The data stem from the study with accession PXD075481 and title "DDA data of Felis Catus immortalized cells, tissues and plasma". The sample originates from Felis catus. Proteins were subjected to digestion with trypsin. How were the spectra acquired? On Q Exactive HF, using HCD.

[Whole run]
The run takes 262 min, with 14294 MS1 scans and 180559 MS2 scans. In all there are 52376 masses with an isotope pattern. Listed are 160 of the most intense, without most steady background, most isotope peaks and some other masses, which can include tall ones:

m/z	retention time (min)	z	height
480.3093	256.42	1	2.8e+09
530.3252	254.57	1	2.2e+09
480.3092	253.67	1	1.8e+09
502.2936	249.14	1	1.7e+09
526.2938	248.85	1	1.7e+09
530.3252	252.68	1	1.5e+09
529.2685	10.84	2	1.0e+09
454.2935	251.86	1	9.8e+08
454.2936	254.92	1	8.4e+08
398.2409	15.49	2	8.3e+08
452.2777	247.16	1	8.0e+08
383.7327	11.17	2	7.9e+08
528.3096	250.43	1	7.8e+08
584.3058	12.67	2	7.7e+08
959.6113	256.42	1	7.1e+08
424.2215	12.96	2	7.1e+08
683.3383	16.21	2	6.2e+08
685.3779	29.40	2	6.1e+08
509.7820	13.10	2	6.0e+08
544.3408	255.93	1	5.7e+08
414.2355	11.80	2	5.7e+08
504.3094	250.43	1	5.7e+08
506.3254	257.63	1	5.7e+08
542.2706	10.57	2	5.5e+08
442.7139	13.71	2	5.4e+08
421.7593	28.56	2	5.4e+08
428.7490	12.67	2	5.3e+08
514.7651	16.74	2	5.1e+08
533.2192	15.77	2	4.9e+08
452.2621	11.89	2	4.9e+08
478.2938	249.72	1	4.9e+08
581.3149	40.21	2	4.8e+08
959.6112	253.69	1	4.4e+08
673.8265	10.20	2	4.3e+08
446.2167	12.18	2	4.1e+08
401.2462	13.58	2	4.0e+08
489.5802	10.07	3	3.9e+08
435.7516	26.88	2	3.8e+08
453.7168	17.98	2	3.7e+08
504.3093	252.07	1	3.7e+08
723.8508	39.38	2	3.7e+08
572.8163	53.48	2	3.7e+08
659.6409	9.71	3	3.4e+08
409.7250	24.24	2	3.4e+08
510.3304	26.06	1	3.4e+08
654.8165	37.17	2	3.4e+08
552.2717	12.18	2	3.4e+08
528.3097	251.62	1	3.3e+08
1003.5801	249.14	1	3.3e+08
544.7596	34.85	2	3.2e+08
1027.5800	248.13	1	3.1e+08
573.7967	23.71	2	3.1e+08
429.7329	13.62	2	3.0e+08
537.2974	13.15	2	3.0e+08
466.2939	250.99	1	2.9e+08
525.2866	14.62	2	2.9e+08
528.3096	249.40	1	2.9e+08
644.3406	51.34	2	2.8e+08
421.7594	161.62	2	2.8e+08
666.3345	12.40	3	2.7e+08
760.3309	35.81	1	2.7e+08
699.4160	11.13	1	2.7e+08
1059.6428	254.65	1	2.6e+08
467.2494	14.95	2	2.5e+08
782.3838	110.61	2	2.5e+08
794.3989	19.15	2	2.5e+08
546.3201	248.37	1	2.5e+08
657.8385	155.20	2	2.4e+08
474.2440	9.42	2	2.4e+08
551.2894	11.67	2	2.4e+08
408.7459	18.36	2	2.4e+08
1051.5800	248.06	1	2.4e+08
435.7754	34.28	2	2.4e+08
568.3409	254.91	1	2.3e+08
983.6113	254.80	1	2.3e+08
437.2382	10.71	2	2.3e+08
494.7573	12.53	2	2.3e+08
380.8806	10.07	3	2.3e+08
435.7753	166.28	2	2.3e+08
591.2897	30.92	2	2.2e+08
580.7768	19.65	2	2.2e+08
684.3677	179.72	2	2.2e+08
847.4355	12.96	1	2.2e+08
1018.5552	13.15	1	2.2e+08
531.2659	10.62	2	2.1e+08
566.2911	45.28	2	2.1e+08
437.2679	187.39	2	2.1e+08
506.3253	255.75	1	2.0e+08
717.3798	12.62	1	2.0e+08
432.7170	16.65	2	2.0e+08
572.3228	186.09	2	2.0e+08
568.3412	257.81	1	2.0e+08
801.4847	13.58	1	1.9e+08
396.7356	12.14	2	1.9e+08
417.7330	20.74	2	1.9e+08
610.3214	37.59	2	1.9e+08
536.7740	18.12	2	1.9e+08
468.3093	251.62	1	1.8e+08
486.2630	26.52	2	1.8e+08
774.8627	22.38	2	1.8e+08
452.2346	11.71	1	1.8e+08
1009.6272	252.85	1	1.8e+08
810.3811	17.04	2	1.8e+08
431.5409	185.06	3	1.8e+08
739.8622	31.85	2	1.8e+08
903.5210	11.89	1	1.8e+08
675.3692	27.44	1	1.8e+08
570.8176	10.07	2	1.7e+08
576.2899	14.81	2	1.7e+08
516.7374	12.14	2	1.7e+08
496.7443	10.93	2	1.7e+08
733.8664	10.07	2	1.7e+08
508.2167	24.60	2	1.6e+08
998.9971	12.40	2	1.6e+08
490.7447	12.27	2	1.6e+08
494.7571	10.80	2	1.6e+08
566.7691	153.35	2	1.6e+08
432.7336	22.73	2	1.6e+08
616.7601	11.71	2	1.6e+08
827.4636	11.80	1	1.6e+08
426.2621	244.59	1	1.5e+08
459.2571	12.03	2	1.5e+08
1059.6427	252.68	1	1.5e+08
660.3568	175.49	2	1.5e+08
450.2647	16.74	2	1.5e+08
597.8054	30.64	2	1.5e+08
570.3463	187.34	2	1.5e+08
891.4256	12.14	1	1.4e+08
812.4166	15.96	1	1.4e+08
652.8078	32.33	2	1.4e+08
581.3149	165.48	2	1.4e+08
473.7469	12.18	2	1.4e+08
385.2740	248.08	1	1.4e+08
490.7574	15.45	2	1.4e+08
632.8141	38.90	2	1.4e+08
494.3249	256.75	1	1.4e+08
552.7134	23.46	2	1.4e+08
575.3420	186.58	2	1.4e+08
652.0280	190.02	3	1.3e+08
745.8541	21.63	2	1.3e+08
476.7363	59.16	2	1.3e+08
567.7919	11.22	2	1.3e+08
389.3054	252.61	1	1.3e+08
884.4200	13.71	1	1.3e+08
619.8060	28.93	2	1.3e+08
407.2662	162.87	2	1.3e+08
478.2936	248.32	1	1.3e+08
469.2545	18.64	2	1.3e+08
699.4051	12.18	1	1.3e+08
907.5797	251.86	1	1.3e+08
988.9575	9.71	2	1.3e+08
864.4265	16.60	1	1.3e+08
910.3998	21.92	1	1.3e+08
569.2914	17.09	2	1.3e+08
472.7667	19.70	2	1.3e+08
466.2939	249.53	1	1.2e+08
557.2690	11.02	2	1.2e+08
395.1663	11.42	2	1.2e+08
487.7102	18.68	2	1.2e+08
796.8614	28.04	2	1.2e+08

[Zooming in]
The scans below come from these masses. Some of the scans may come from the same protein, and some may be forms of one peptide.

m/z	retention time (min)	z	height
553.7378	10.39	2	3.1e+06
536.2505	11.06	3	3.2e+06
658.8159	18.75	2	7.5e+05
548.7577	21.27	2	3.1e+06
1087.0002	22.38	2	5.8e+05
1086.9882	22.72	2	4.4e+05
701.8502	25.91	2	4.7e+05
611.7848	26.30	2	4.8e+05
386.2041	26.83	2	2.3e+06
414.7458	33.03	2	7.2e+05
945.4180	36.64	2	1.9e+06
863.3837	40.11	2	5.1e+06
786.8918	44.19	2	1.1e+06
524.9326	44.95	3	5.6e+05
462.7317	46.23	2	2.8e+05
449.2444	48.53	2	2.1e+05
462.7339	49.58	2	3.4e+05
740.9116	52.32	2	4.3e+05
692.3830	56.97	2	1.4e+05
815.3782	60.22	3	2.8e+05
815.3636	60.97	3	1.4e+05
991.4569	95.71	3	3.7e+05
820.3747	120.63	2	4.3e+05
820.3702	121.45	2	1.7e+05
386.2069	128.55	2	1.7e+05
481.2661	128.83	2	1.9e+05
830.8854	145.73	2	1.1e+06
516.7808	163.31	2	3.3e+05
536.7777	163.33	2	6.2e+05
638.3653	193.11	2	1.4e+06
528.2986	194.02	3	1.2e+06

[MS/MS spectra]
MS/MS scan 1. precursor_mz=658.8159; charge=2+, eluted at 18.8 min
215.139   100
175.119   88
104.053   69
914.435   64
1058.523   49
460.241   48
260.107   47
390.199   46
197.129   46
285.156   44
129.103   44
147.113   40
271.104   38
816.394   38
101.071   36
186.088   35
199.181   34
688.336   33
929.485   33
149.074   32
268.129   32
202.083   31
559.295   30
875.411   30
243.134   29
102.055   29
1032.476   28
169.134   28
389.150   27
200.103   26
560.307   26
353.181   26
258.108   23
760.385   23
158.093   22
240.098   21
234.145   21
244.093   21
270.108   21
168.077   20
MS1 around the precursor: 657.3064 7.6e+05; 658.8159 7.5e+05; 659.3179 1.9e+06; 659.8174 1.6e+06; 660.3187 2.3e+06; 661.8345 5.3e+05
Fragment assignments:
147.113	y1 +K
390.199	y3 +NE
560.307	y5 +AV
760.385	y7 +AE
875.411	y8 +D
243.134	b2 +EL
129.103	y1-H2O
102.055	a1
215.139	a2
285.156	int AVN
101.071	Q immonium
Candidate: ELAQDAEAVNEK (95%)
Another precursor seems to contribute: MQELQEAQNAR (2+, m/z 659.32): y1 175.119, b2 260.107, b3 389.150, y5 559.295, y6 688.336, y7 816.394, y8 929.485, y9 1058.523

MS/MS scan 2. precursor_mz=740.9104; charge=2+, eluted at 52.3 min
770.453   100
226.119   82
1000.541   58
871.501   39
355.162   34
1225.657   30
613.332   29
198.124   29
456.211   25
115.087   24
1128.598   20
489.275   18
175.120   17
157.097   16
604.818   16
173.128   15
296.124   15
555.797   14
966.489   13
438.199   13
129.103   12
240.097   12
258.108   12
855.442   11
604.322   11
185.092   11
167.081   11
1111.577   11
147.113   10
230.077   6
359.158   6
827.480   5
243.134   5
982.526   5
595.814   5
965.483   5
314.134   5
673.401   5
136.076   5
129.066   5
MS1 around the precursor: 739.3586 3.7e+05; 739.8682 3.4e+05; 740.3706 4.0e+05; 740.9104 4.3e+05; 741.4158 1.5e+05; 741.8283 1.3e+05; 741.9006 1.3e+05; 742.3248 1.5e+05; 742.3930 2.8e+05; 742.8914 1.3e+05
Fragment assignments:
175.120	y1 +R
489.275	y4 +TVN
673.401	y6 +AL
770.453	y7 +P
871.501	y8 +T
1000.541	y9 +E
1128.598	y10 +Q
1225.657	y11 +P
613.332	y11++
157.097	b2 +VG
982.526	y9-H2O
1111.577	y10-NH3
555.797	y10-H2O++
604.322	y11-H2O++
604.818	y11-NH3++
129.103	a2
198.124	int PQ-CO
226.119	int PQ
240.097	int QE-H2O
258.108	int QE
355.162	int PQE
359.158	int QET
456.211	int PQET
Candidate: VGVPQETPALTVNR (99%)

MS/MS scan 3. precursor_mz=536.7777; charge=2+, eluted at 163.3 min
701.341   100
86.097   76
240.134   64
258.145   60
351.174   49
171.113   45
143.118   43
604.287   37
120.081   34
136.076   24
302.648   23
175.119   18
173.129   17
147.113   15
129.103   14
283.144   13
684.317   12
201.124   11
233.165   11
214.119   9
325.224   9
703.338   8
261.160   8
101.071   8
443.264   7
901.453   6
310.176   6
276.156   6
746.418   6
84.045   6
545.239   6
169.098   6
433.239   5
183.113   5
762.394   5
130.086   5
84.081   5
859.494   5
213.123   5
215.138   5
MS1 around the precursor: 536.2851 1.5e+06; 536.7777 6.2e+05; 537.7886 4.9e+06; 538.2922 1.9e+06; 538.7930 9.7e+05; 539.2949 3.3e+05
Fragment assignments:
147.113	y1 +K
433.239	y4 +TGQ
762.394	y7 +TID
129.103	y1-H2O
130.086	y1-NH3
258.145	y2-NH3
283.144	a2
84.045	Q-NH3 immonium
84.081	K-NH3 immonium
86.097	L/I immonium
101.071	Q immonium
120.081	F immonium
136.076	Y immonium
Candidate: FYTIDTGQK (65%)

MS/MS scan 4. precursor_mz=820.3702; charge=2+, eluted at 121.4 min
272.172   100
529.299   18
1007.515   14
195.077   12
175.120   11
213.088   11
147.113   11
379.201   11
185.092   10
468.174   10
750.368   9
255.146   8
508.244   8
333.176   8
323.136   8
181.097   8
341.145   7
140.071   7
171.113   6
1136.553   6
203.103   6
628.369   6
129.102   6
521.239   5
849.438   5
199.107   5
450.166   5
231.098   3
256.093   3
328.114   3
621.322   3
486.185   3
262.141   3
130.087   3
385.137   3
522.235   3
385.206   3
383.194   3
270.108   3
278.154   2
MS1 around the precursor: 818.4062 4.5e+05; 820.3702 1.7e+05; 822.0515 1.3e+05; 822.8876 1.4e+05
Fragment assignments:
147.113	y1 +K
278.154	y2 +M
379.201	y3 +T
508.244	y4 +E
621.322	y5 +I
750.368	y6 +E
849.438	y7 +V
1007.515	y9 +GT
1136.553	y10 +E
231.098	b2 +ET
129.102	y1-H2O
130.087	y1-NH3
213.088	b2-H2O
328.114	b3-H2O
385.137	b4-H2O
486.185	b5-H2O
203.103	a2
Candidate: ETDGTEGTVEIETMK (99%)

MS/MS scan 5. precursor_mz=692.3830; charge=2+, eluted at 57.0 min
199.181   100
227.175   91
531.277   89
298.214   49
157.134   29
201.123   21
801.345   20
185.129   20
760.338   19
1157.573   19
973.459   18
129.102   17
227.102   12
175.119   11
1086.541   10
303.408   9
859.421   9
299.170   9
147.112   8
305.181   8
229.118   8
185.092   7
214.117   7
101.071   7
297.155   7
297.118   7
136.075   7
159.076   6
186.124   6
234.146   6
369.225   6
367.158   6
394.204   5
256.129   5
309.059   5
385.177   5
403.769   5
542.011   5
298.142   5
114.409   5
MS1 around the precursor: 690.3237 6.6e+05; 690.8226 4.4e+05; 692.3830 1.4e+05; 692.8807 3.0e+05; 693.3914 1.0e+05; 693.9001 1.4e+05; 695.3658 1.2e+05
Fragment assignments:
147.112	y1 +K
234.146	y2 +S
305.181	y3 +A
531.277	y5 +PE
760.338	y7 +ND
859.421	y8 +V
973.459	y9 +N
1086.541	y10 +I
1157.573	y11 +A
227.175	b2 +II
298.214	b3 +A
129.102	y1-H2O
199.181	a2
157.134	int IA-CO
159.076	int AS
185.129	int IA
186.124	int NV-CO
214.117	int NV
227.102	int PE
298.142	int PEA
299.170	int AIN
Candidate: IIAINVNDPEASK (99%)

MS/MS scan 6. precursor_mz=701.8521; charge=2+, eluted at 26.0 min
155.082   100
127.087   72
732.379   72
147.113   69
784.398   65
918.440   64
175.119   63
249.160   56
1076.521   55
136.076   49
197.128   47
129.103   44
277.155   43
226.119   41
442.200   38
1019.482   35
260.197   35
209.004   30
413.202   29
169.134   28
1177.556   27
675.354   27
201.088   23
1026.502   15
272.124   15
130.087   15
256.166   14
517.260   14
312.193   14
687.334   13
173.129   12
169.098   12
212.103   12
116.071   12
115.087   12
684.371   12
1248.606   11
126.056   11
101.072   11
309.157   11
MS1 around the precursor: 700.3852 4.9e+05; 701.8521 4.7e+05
Fragment assignments:
175.119	y1 +R
675.354	y7
732.379	y8 +G
918.440	y10 +GE
1019.482	y11 +T
1076.521	y12 +G
1177.556	y13 +T
1248.606	y14 +A
155.082	b2 +GP
226.119	b3 +A
309.157	b4-H2O
127.087	a2
169.098	int PA
212.103	int GPG
Candidate: GPATGTGEGPGGAFAR (90%)

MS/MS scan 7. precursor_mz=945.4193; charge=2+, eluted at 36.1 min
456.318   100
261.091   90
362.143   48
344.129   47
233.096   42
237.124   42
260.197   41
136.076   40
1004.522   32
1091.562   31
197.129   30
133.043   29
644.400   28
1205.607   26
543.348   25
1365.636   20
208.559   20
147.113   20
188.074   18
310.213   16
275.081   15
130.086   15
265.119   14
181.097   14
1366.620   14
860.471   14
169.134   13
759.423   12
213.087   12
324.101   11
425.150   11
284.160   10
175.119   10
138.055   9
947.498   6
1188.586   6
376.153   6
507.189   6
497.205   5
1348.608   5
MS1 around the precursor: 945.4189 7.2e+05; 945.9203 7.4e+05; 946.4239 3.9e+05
Fragment assignments:
147.113	y1 +K
260.197	y2 +I
456.318	y4 +PV
543.348	y5 +S
644.400	y6 +T
759.423	y7 +D
860.471	y8 +T
947.498	y9 +S
1004.522	y10 +G
1091.562	y11 +S
1205.607	y12 +N
1365.636	y13 +C(cam)
261.091	b2 +ME
362.143	b3 +T
130.086	y1-NH3
1188.586	y12-NH3
1348.608	y13-NH3
344.129	b3-H2O
507.189	b4-H2O
233.096	a2
169.134	int PV-CO
197.129	int PV
237.124	int TY-CO
265.119	int TY
275.081	int C(cam)N
284.160	int SPV
310.213	int PVI
324.101	int YC(cam)
425.150	int TYC(cam)
133.043	C(cam) immonium
136.076	Y immonium
Candidate: METYC(cam)NSGSTDTSPVIK (99%)

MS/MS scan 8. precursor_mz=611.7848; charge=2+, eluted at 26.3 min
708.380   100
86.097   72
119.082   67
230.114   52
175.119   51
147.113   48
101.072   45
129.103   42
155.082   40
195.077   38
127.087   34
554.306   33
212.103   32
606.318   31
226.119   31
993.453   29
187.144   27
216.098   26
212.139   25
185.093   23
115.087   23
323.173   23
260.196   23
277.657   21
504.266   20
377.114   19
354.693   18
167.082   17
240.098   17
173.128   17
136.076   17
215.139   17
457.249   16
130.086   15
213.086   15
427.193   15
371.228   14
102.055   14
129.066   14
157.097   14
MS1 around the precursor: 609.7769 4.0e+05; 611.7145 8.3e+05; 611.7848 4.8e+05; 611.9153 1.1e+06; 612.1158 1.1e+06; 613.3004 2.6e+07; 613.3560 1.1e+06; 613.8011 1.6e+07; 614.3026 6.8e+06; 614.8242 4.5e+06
Fragment assignments:
147.113	y1 +K
260.196	y2 +L
504.266	y4 +DE
993.453	y8
230.114	b2 +TQ
129.103	y1-H2O
130.086	y1-NH3
371.228	y3-H2O
212.103	b2-H2O
213.086	b2-NH3
377.114	int SC(cam)E
86.097	L/I immonium
101.072	Q immonium
102.055	E immonium
Candidate: TQSC(cam)EIDELK (90%)

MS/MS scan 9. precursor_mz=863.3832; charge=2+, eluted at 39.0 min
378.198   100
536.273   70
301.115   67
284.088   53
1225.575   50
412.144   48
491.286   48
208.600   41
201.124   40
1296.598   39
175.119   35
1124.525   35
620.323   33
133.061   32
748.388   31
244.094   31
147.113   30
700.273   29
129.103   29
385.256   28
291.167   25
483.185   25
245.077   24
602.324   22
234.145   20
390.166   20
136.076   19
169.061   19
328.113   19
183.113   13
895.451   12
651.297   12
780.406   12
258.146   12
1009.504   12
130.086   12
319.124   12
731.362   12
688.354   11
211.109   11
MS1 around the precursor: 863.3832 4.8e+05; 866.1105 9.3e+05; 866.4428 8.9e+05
Fragment assignments:
147.113	y1 +K
234.145	y2 +S
291.167	y3 +G
378.198	y4 +S
491.286	y5 +I
620.323	y6 +E
748.388	y7 +Q
895.451	y8 +F
1009.504	y9 +N
1124.525	y10 +D
1225.575	y11 +T
1296.598	y12 +A
129.103	y1-H2O
130.086	y1-NH3
602.324	y6-H2O
731.362	y7-NH3
169.061	b2-H2O
284.088	b3-H2O
412.144	b4-H2O
483.185	b5-H2O
183.113	int IS-H2O
201.124	int IS
244.094	int DQ
258.146	int ISG
301.115	int GDQ
Candidate: EGDQATDNFQEISGSK (99%)

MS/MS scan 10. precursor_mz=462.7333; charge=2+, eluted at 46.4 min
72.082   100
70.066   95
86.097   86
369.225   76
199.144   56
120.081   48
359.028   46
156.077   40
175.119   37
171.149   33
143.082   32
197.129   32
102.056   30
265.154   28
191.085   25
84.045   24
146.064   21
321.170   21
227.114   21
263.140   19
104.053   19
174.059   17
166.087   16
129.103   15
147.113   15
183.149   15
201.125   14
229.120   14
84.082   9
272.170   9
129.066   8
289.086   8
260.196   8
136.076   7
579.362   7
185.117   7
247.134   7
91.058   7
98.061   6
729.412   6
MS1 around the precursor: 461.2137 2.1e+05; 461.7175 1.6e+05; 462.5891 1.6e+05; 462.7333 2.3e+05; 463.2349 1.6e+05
Fragment assignments:
175.119	y1 +R
272.170	y2 +P
369.225	y3 +P
579.362	y5 +PL
174.059	b1 +(ac)-M
289.086	b2 +D
146.064	a1
70.066	P immonium
86.097	L/I immonium
104.053	M immonium
Candidate: (ac)-MDGPLPPR (99%)

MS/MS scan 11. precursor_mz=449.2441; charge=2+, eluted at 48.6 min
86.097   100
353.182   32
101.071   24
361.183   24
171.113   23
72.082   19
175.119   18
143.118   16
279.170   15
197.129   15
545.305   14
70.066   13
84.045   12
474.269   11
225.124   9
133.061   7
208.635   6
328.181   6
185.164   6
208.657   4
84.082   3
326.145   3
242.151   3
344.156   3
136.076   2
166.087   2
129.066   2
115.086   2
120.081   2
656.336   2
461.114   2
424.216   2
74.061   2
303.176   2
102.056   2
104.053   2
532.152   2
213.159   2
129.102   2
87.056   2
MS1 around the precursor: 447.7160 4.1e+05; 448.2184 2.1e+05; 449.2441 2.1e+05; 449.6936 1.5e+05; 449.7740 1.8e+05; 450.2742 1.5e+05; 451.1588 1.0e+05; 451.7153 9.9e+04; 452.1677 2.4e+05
Fragment assignments:
175.119	y1 +R
361.183	y3 +GE
474.269	y4 +I
545.305	y5 +A
225.124	b2 +(pyro)-QL
353.182	b3 +Q
424.216	b4 +A
344.156	y3-NH3
656.336	y6-NH3
328.181	y6-H2O++
84.045	a1
197.129	a2
143.118	int IG-CO
171.113	int IG
242.151	int LQ
86.097	L/I immonium
101.071	Q immonium
102.056	E immonium
Candidate: (pyro)-QLQAIGER (98%)

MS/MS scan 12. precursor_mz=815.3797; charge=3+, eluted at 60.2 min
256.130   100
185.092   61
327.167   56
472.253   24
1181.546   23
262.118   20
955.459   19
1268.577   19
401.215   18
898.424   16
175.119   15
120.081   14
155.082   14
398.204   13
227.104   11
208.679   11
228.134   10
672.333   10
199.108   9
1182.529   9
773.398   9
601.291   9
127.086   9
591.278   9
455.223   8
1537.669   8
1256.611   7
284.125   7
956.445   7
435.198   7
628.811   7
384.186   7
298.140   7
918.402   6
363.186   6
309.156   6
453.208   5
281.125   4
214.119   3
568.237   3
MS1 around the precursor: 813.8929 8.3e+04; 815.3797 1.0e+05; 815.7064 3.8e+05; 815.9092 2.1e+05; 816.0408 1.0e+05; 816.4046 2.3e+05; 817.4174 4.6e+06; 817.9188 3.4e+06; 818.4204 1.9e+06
Fragment assignments:
175.119	y1 +R
401.215	y3 +PE
472.253	y4 +A
601.291	y5 +E
672.333	y6 +A
898.424	y8 +PE
1181.546	y11 +PEG
591.278	y11++
1268.577	y12 +S
1537.669	y15 +PGD
918.402	y19++
185.092	b2 +(ac)-AA
256.130	b3 +A
327.167	b4 +A
398.204	b5 +A
455.223	b6 +G
384.186	y3-NH3
309.156	b4-H2O
228.134	a3
127.086	int GP-CO
155.082	int GP
199.108	int PE-CO
214.119	int AAA
227.104	int PE
284.125	int PEG
298.140	int PEA
453.208	int PGPGSG
Candidate: (ac)-AAAAAGPGPGSGPGDSPEGPEAEAPER (99%)

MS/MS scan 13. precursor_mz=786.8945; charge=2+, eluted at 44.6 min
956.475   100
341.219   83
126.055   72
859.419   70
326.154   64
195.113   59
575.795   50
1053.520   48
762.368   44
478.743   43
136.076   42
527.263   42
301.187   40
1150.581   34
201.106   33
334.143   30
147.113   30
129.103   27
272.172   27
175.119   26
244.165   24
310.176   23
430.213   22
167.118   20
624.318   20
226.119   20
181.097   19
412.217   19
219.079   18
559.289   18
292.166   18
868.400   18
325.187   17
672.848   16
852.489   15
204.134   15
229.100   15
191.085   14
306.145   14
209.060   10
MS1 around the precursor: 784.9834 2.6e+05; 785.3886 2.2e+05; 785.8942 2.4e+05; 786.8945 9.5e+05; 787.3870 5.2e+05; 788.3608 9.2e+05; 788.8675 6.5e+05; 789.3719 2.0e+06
Fragment assignments:
147.113	y1 +K
310.176	y2 +Y
762.368	y6
859.419	y7 +P
430.213	y7++
956.475	y8 +P
478.743	y8++
1053.520	y9 +P
527.263	y9++
1150.581	y10 +P
575.795	y10++
624.318	y11++ +P
672.848	y12++ +P
229.100	b2 +MP
326.154	b3 +P
129.103	y1-H2O
292.166	y2-H2O
201.106	a2
167.118	int PP-CO
195.113	int PP
136.076	Y immonium
Candidate: MPPPPPPPPPEEYK (99%)

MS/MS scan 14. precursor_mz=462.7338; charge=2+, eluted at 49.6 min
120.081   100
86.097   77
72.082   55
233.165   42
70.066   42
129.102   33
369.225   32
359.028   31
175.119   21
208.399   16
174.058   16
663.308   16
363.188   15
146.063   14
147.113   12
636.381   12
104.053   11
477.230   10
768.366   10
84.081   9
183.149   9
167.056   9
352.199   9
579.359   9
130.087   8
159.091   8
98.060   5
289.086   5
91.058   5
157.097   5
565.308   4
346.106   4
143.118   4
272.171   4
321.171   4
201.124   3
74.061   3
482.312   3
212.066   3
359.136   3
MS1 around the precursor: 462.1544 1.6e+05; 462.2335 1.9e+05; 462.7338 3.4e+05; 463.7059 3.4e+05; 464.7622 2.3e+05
The same precursor as scan 10, but 3 min later. Shared peaks include scan 10's b1, b2, y1, y2, y3 and y5.
Fragment assignments:
175.119	y1 +R
272.171	y2 +P
369.225	y3 +P
482.312	y4 +L
579.359	y5 +P
636.381	y6 +G
174.058	b1 +(ac)-M
289.086	b2 +D
346.106	b3 +G
352.199	y3-NH3
146.063	a1
70.066	P immonium
86.097	L/I immonium
104.053	M immonium
Candidate: (ac)-MDGPLPPR (99%)

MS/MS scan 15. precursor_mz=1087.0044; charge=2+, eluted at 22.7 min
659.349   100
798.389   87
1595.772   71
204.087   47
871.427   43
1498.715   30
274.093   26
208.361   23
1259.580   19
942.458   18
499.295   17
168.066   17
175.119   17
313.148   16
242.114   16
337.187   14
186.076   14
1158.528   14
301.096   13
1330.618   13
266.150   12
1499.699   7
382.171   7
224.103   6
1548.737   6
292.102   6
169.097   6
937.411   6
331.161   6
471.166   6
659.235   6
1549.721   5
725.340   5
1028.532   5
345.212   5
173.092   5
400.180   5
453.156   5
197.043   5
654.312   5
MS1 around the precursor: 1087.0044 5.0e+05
Fragment assignments:
175.119	y1 +R
659.349	y7
871.427	y9 +PD
942.458	y10 +A
1158.528	y12 +SE
1259.580	y13 +T
1330.618	y14 +A
1498.715	y16 +PA
1595.772	y17 +P
798.389	y17++
331.161	b4
242.114	b3-H2O
313.148	b4-H2O
400.180	b5-H2O
169.097	int PA
173.092	int TA
266.150	int PPA
337.187	int PPAA
Candidate: ASTASC(cam)PPAATSEAPDGPTSAAR (90%)

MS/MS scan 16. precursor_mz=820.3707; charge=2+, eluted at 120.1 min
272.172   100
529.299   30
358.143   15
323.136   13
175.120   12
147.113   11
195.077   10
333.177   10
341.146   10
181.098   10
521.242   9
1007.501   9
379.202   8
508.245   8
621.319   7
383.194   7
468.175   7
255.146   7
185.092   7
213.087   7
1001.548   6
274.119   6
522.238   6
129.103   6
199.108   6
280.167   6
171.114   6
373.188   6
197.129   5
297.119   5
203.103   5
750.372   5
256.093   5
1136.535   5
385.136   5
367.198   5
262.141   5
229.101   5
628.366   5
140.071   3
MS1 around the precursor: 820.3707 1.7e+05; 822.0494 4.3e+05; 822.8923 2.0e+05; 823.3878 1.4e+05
The same precursor as scan 4. Recurring here: scan 4's y1, y3, y4, y6 and y9.
Fragment assignments:
147.113	y1 +K
379.202	y3 +TM
508.245	y4 +E
750.372	y6 +EI
1007.501	y9 +GTV
129.103	y1-H2O
213.087	b2-H2O
385.136	b4-H2O
203.103	a2
Candidate: ETDGTEGTVEIETMK (99%)

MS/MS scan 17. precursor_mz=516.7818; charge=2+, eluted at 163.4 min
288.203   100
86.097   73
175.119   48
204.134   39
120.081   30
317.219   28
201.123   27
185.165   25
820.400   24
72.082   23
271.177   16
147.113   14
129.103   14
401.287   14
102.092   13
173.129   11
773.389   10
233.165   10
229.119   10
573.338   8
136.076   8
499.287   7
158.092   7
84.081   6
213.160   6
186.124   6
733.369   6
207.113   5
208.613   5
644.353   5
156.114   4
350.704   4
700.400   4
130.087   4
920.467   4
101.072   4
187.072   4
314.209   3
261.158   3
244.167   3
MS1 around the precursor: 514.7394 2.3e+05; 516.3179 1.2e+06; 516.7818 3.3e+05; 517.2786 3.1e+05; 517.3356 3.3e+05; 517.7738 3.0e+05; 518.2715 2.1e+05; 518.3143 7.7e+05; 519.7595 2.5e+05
Fragment assignments:
175.119	y1 +R
288.203	y2 +I
573.338	y5 +GEV
733.369	y6 +C(cam)
820.400	y7 +S
213.160	b2 +VL
158.092	y1-NH3
271.177	y2-NH3
499.287	y4-NH3
185.165	a2
173.129	int LS-CO
187.072	int GE
201.123	int LS
229.119	int EV
72.082	V immonium
86.097	L/I immonium
Candidate: VLSC(cam)GEVIR (99%)

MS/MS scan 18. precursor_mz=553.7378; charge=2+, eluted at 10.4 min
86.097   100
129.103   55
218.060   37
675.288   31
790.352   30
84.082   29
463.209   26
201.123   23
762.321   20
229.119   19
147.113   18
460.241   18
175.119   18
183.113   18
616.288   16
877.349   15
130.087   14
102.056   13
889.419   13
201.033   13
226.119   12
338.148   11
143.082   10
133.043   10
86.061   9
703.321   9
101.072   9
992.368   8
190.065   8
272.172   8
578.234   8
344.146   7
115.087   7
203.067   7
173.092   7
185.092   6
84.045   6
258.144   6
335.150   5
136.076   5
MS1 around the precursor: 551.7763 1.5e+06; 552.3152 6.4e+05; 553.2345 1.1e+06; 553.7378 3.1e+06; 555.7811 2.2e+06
Fragment assignments:
175.119	y1 +R
272.172	y2 +P
616.288	y5 +PC(cam)S
703.321	y6 +S
790.352	y7 +S
889.419	y8 +V
218.060	b2 +GC(cam)
190.065	a2
133.043	C(cam) immonium
Candidate: GC(cam)VSSPC(cam)SPR (98%)
Another precursor seems to contribute: LDDSPDQC(cam)R (2+, m/z 553.23): b2 229.119, y2 335.150, b3 344.146, y3 463.209, y4 578.234, y5 675.288, y6 762.321, y7 877.349

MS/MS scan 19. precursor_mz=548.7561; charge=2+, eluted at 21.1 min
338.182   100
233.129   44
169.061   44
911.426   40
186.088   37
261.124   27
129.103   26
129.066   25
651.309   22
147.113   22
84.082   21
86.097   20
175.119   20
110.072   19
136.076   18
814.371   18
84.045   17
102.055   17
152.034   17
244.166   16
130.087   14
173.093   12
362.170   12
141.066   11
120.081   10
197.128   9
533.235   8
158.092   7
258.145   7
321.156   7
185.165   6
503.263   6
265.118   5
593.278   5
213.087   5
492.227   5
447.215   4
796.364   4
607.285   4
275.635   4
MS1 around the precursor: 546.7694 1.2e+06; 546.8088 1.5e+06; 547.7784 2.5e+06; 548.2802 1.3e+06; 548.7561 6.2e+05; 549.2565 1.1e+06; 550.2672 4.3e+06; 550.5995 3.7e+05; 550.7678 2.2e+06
Fragment assignments:
175.119	y1 +R
338.182	y2 +Y
275.635	y4++ +PD
651.309	y5 +T
814.371	y6 +Y
911.426	y7 +P
186.088	b2 +GQ
321.156	y2-NH3
533.235	y4-NH3
796.364	y6-H2O
447.215	y7-H2O++
169.061	b2-NH3
158.092	a2
213.087	int PD
233.129	int PY-CO
261.124	int PY
265.118	int YT
362.170	int PYT
84.045	Q-NH3 immonium
136.076	Y immonium
Candidate: GQPYTPDYR (99%)

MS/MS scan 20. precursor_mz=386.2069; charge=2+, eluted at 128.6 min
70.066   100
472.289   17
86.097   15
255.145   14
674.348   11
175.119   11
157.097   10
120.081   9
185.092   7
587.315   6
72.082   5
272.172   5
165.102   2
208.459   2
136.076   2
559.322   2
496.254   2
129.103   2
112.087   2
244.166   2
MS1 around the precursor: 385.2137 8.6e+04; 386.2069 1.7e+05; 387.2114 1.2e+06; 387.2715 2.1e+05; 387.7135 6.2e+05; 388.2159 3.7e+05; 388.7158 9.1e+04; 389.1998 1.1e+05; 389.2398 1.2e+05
Fragment assignments:
175.119	y1 +R
272.172	y2 +P
472.289	y4 +LS
587.315	y5 +D
185.092	b2 +SP
255.145	y2-NH3
157.097	a2
70.066	P immonium
86.097	L/I immonium
112.087	R-NH3 immonium
Candidate: SPDLSPR (95%)

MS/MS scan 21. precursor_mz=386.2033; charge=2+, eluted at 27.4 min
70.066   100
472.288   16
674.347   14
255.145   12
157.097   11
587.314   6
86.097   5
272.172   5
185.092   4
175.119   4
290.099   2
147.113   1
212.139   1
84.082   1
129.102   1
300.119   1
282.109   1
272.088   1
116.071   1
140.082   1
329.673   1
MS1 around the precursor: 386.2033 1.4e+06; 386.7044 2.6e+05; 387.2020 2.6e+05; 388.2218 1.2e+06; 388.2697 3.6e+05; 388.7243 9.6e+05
The same precursor as scan 20, but 101 min earlier. Shared peaks include that scan's b2, y1, y2, y4 and y5.
Fragment assignments:
175.119	y1 +R
272.172	y2 +P
472.288	y4 +LS
587.314	y5 +D
185.092	b2 +SP
300.119	b3 +D
255.145	y2-NH3
282.109	b3-H2O
157.097	a2
70.066	P immonium
86.097	L/I immonium
Candidate: SPDLSPR (90%)

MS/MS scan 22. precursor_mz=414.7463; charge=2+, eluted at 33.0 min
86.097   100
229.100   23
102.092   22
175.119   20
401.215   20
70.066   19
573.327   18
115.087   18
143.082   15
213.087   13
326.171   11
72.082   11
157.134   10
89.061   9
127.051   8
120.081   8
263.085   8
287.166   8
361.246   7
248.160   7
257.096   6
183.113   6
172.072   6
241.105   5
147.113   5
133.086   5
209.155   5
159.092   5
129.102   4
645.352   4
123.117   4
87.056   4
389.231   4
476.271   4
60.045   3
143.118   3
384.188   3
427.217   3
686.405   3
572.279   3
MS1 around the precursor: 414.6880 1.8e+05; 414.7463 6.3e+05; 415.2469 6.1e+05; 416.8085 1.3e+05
Fragment assignments:
147.113	y1 +K
248.160	y2 +T
361.246	y3 +L
476.271	y4 +D
573.327	y5 +P
287.166	y5++
686.405	y6 +L
143.082	b2 +AA
129.102	y1-H2O
115.087	a2
213.087	int PD
326.171	int LPD
427.217	int PDLT
70.066	P immonium
86.097	L/I immonium
Candidate: AALPDLTK (99%)

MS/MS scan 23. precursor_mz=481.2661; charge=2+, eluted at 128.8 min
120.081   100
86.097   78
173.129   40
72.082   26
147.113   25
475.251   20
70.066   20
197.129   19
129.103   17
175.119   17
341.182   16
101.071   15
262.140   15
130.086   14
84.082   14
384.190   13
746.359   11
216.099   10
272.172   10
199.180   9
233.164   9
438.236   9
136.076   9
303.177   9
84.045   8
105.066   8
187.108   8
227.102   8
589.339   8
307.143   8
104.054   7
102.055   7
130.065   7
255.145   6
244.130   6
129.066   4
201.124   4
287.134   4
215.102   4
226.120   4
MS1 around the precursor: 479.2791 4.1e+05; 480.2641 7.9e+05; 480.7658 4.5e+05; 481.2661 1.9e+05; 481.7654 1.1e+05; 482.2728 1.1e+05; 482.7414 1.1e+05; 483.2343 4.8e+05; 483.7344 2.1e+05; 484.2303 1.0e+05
Fragment assignments:
147.113	y1 +K
307.143	y2 +C(cam)
201.124	b2 +TV
129.103	y1-H2O
130.086	y1-NH3
173.129	a2
72.082	V immonium
84.045	Q-NH3 immonium
84.082	K-NH3 immonium
86.097	L/I immonium
101.071	Q immonium
Candidate: TVQLNVC(cam)K (60%)

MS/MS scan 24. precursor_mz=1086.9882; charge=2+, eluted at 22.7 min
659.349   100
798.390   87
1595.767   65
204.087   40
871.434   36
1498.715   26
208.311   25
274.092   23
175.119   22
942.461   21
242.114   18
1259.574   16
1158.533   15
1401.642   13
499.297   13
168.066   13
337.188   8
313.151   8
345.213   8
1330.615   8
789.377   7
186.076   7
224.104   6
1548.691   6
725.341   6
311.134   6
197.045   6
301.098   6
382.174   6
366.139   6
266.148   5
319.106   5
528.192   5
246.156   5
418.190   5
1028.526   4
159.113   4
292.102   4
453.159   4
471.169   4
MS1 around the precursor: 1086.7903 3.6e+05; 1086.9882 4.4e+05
The same precursor as scan 15 and at about the same time. The peaks in common include that scan's y9, y10, y12, y13, y14, y16, y17 and y17++.
Fragment assignments:
175.119	y1 +R
246.156	y2 +A
659.349	y7
871.434	y9 +PD
942.461	y10 +A
1158.533	y12 +SE
1259.574	y13 +T
1330.615	y14 +A
1401.642	y15 +A
1498.715	y16 +P
1595.767	y17 +P
798.390	y17++
418.190	b5
789.377	y17-H2O++
242.114	b3-H2O
313.151	b4-H2O
266.148	int PPA
301.098	int ASC(cam)-H2O
319.106	int ASC(cam)
337.188	int PPAA
Candidate: ASTASC(cam)PPAATSEAPDGPTSAAR (99%)

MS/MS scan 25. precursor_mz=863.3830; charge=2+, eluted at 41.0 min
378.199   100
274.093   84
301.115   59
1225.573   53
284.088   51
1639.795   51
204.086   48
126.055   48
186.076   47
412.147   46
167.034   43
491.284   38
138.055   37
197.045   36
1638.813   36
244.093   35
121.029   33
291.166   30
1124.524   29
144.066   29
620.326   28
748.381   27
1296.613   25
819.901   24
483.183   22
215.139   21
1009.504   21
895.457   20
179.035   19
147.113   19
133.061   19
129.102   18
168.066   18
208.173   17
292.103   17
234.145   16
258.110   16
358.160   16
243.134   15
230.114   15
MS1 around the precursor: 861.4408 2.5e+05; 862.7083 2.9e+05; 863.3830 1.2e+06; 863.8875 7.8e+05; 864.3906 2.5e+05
Same precursor as scan 9, but 2 min later. The peaks in common include that scan's y5, y6, y7, y8, y9, y10, y11 and y12.
Fragment assignments:
147.113	y1 +K
234.145	y2 +S
291.166	y3 +G
378.199	y4 +S
491.284	y5 +I
620.326	y6 +E
748.381	y7 +Q
895.457	y8 +F
1009.504	y9 +N
1124.524	y10 +D
1225.573	y11 +T
1296.613	y12 +A
129.102	y1-H2O
284.088	b3-H2O
412.147	b4-H2O
483.183	b5-H2O
301.115	int GDQ
Candidate: EGDQATDNFQEISGSK (99%)

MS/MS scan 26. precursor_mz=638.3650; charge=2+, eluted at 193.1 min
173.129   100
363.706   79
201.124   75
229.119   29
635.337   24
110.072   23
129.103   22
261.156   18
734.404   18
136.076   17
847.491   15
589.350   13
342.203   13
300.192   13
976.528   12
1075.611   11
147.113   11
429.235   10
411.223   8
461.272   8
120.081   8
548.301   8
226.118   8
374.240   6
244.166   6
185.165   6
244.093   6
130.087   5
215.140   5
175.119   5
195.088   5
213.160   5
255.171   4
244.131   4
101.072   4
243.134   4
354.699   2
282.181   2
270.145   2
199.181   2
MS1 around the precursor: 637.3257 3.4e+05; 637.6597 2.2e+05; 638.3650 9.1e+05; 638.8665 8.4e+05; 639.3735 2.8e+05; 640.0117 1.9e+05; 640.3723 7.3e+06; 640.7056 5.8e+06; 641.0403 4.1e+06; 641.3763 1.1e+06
Fragment assignments:
147.113	y1 +K
261.156	y2 +N
374.240	y3 +L
461.272	y4 +S
548.301	y5 +S
635.337	y6 +S
734.404	y7 +V
847.491	y8 +L
976.528	y9 +E
201.124	b2 +SI
300.192	b3 +V
429.235	b4 +E
129.103	y1-H2O
130.087	y1-NH3
244.131	y2-NH3
282.181	b3-H2O
411.223	b4-H2O
173.129	a2
185.165	int IV-CO
213.160	int IV
215.140	int EL-CO
229.119	int VE
243.134	int EL
342.203	int IVE
Candidate: SIVELVSSSLNK (99%)

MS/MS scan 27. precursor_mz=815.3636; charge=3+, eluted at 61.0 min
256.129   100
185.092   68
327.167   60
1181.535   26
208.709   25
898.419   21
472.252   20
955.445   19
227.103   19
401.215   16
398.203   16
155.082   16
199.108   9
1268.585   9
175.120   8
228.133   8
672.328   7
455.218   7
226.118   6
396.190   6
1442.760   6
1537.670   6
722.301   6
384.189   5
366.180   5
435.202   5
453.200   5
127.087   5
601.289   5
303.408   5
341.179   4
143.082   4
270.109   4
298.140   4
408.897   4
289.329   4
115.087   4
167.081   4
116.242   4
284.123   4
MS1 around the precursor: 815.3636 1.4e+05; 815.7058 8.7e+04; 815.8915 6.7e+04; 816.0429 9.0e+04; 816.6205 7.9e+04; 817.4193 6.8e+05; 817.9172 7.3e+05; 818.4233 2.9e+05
Same precursor as scan 12. Recurring here: that scan's y3, y4, y5, y6, y8, y11, y12 and y15.
Fragment assignments:
175.120	y1 +R
401.215	y3 +PE
472.252	y4 +A
601.289	y5 +E
672.328	y6 +A
898.419	y8 +PE
955.445	y9 +G
1181.535	y11 +PE
1268.585	y12 +S
1537.670	y15 +PGD
185.092	b2 +(ac)-AA
256.129	b3 +A
327.167	b4 +A
398.203	b5 +A
455.218	b6 +G
384.189	y3-NH3
167.081	b2-H2O
228.133	a3
115.087	int AA-CO
127.087	int GP-CO
143.082	int AA
155.082	int GP
199.108	int PE-CO
226.118	int AGP
227.103	int PE
270.109	int PGD
284.123	int PEG
298.140	int PEA
396.190	int PGPGS
Candidate: (ac)-AAAAAGPGPGSGPGDSPEGPEAEAPER (99%)

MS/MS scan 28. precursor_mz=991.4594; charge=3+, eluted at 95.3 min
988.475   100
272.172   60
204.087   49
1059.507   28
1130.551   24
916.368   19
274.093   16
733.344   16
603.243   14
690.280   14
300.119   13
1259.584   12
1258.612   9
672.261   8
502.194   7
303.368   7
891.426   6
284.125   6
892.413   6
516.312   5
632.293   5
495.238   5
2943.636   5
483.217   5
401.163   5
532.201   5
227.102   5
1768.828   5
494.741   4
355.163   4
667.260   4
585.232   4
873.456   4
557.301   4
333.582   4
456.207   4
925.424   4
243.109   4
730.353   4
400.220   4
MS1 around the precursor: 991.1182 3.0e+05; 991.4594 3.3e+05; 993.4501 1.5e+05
Fragment assignments:
272.172	y2 +PR
632.293	y6
733.344	y7 +T
891.426	y9 +SA
988.475	y10 +P
494.741	y10++
1059.507	y11 +A
1130.551	y12 +A
1258.612	y13 +Q
401.163	b4
532.201	b5 +M
603.243	b6 +A
690.280	b7 +S
916.368	b9 +PE
585.232	b6-H2O
672.261	b7-H2O
227.102	int PE
243.109	int QN
284.125	int PEG
300.119	int PSD
355.163	int PEGA
400.220	int SLQA
483.217	int PEGAQ
502.194	int PSDMA
495.238	y10++ isotope
Candidate: TPSDMASPEPEGAQNSLQAAPSATSSGEPR isolated at M+2 (70%); alternatively TPSDMASPEPEGAQNSLQ(deam)AAPSATSSGEPR isolated at M+1 (15%); alternatively TPSDMASPEPEGAQN(deam)SLQAAPSATSSGEPR isolated at M+1 (5%)
The 1 Da shift has two readings: isotope or deamidation.

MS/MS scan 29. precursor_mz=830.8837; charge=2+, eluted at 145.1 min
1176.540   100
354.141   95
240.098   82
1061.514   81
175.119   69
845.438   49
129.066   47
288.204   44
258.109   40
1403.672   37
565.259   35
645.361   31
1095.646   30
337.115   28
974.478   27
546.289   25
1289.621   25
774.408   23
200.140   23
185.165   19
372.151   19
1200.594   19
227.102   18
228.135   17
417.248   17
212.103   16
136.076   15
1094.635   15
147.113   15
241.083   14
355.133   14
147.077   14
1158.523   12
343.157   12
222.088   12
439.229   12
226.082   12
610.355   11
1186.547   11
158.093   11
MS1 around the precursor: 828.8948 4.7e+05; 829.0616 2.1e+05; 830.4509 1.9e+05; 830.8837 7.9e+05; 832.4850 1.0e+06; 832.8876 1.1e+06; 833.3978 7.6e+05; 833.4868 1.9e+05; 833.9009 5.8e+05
Fragment assignments:
175.119	y1 +R
288.204	y2 +L
417.248	y3 +E
546.289	y4 +E
645.361	y5 +V
774.408	y6 +E
845.438	y7 +A
974.478	y8 +E
1061.514	y9 +S
1176.540	y10 +D
1289.621	y11 +L
1403.672	y12 +N
258.109	b2 +EQ
372.151	b3 +N
158.093	y1-NH3
1158.523	y10-H2O
240.098	b2-H2O
241.083	b2-NH3
354.141	b3-H2O
200.140	int NL-CO
228.135	int NL
Candidate: EQNLDSEAEVEELR (99%)

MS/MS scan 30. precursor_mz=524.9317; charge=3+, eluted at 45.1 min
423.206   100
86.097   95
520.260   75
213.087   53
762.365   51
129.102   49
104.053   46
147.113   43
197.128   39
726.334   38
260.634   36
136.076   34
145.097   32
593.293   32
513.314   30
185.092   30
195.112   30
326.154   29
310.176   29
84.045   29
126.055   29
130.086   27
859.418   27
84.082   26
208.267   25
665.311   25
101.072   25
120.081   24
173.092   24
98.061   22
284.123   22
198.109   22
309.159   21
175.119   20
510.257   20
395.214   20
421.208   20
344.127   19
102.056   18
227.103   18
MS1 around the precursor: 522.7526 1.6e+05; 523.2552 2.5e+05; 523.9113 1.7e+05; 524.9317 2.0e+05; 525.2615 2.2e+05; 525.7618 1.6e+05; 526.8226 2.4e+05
The same neutral mass as scan 13, at another charge and at about the same time. Recurring here: that scan's b3, y1, y2, y6 and y7.
Fragment assignments:
147.113	y1 +K
310.176	y2 +Y
665.311	y5 +PEE
762.365	y6 +P
859.418	y7 +P
326.154	b3 +MPP
423.206	b4 +P
520.260	b5 +P
129.102	y1-H2O
130.086	y1-NH3
421.208	y3-H2O
395.214	a4
84.045	E-H2O immonium
84.082	K-NH3 immonium
102.056	E immonium
104.053	M immonium
136.076	Y immonium
Candidate: MPPPPPPPPPEEYK (98%)

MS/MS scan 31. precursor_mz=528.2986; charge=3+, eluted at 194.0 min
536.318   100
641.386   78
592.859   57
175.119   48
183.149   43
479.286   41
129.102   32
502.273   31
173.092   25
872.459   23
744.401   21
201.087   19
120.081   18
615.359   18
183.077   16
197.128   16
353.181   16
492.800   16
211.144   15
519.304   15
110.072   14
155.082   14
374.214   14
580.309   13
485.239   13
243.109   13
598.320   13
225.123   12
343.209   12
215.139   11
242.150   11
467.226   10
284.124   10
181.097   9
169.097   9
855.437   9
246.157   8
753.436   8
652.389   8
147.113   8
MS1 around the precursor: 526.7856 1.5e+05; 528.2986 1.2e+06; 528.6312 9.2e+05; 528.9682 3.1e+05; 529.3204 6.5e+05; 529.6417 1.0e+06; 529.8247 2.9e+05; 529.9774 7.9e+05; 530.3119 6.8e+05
Fragment assignments:
175.119	y1 +R
246.157	y2 +A
343.209	y3 +P
492.800	y9++
536.318	y10++ +S
592.859	y11++ +L
641.386	y12++ +P
201.087	b2 +EA
652.389	y6-NH3
753.436	y7-NH3
183.077	b2-H2O
284.124	b3-H2O
173.092	a2
169.097	int PA
183.149	int PL-CO
197.128	int TL-H2O
211.144	int PL
215.139	int TL
Candidate: EATPLSTLTGIRPAR (99%)

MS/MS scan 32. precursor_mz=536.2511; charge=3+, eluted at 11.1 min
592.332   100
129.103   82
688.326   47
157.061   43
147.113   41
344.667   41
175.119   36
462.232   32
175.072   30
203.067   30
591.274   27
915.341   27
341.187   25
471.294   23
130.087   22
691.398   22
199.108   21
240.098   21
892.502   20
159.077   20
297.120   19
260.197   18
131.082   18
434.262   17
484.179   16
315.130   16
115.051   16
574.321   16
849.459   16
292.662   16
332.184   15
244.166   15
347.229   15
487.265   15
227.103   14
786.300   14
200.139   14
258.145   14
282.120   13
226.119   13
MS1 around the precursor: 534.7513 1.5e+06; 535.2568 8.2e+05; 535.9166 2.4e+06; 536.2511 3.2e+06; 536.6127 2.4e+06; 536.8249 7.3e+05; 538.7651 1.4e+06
Fragment assignments:
147.113	y1 +K
260.197	y2 +L
347.229	y3 +S
434.262	y4 +S
592.332	y6 +GT
691.398	y7 +V
203.067	b2 +SD
484.179	b5 +SGH
786.300	b8 +STN
915.341	b9 +E
129.103	y1-H2O
130.087	y1-NH3
574.321	y6-H2O
175.072	a2
258.145	int VGT
282.120	int SGH
Candidate: SDSGHSTNEVGTSSLK isolated at M+1 (99%)

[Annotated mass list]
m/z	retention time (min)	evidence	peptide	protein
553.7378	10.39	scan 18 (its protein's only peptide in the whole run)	GC(cam)VSSPC(cam)SPR	TSC22D4 (rests on one peptide)
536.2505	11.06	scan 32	SDSGHSTNEVGTSSLK isolated at M+1	OXR1
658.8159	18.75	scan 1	ELAQDAEAVNEK	LAMA2
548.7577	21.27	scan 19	GQPYTPDYR	PPA2
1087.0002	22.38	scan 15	ASTASC(cam)PPAATSEAPDGPTSAAR	PITPNM1
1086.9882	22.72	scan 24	ASTASC(cam)PPAATSEAPDGPTSAAR	PITPNM1
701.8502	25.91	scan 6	GPATGTGEGPGGAFAR	WASHC1
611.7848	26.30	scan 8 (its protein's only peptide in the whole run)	TQSC(cam)EIDELK	RB1CC1 (rests on one peptide)
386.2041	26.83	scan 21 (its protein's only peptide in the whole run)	SPDLSPR	FAM187A (rests on one peptide)
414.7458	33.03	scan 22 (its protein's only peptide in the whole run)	AALPDLTK	DNAJC3 (rests on one peptide)
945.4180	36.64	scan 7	METYC(cam)NSGSTDTSPVIK	BDH1
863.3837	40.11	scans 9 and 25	EGDQATDNFQEISGSK	OXR1
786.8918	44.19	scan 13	MPPPPPPPPPEEYK	IQSEC2
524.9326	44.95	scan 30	MPPPPPPPPPEEYK	IQSEC2
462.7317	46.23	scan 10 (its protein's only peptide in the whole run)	(ac)-MDGPLPPR	C9orf64 (rests on one peptide)
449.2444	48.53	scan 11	(pyro)-QLQAIGER	WASHC1
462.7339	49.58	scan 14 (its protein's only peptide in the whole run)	(ac)-MDGPLPPR	C9orf64 (rests on one peptide)
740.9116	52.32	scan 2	VGVPQETPALTVNR	ACAA2
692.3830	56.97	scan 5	IIAINVNDPEASK	PPA2
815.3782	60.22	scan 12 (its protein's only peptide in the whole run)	(ac)-AAAAAGPGPGSGPGDSPEGPEAEAPER	Vacuolar protein sorting-associated protein 51 homolog (A0ABI7ZSS6) (rests on one peptide)
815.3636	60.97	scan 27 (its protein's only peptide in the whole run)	(ac)-AAAAAGPGPGSGPGDSPEGPEAEAPER	Vacuolar protein sorting-associated protein 51 homolog (A0ABI7ZSS6) (rests on one peptide)
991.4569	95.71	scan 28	TPSDMASPEPEGAQNSLQAAPSATSSGEPR isolated at M+2 (uncertain)	PITPNM1
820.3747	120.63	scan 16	ETDGTEGTVEIETMK	PPM1E
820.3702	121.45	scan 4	ETDGTEGTVEIETMK	PPM1E
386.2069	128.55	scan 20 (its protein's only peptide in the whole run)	SPDLSPR	FAM187A (rests on one peptide)
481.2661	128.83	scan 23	TVQLNVC(cam)K (uncertain)	BDH1, if the peptide is right
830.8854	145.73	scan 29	EQNLDSEAEVEELR	OXR1
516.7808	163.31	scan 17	VLSC(cam)GEVIR	PPA2
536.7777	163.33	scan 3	FYTIDTGQK (uncertain)	OXR1, if the peptide is right
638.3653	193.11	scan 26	SIVELVSSSLNK	PPA2
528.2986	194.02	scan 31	EATPLSTLTGIRPAR	OXR1

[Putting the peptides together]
- Scans 5, 17, 19 and 26: 4 peptides of inorganic diphosphatase (PPA2, A0ABI7ZF46). These scans cover residues 47-55, 183-191, 210-222 and 315-326 of its 342 residues.
- Scans 6 and 11: 2 peptides of WASH complex subunit 1 (WASHC1, A0ABI7Z118). These scans cover residues 99-106 and 469-484 of its 509 residues.
- Scans 9, 25, 29, 31 and 32: 4 peptides of Oxidation resistance protein 1 (OXR1, A0ABI7WFR6). These scans cover residues 184-198, 396-411, 423-438 and 490-503 of its 871 residues. Scan 3 may belong here too.
- Scans 15, 24 and 28: 2 peptides of DDHD domain-containing protein (PITPNM1, A0ABI7YY24). These scans cover residues 632-661 and 663-685 of its 1395 residues.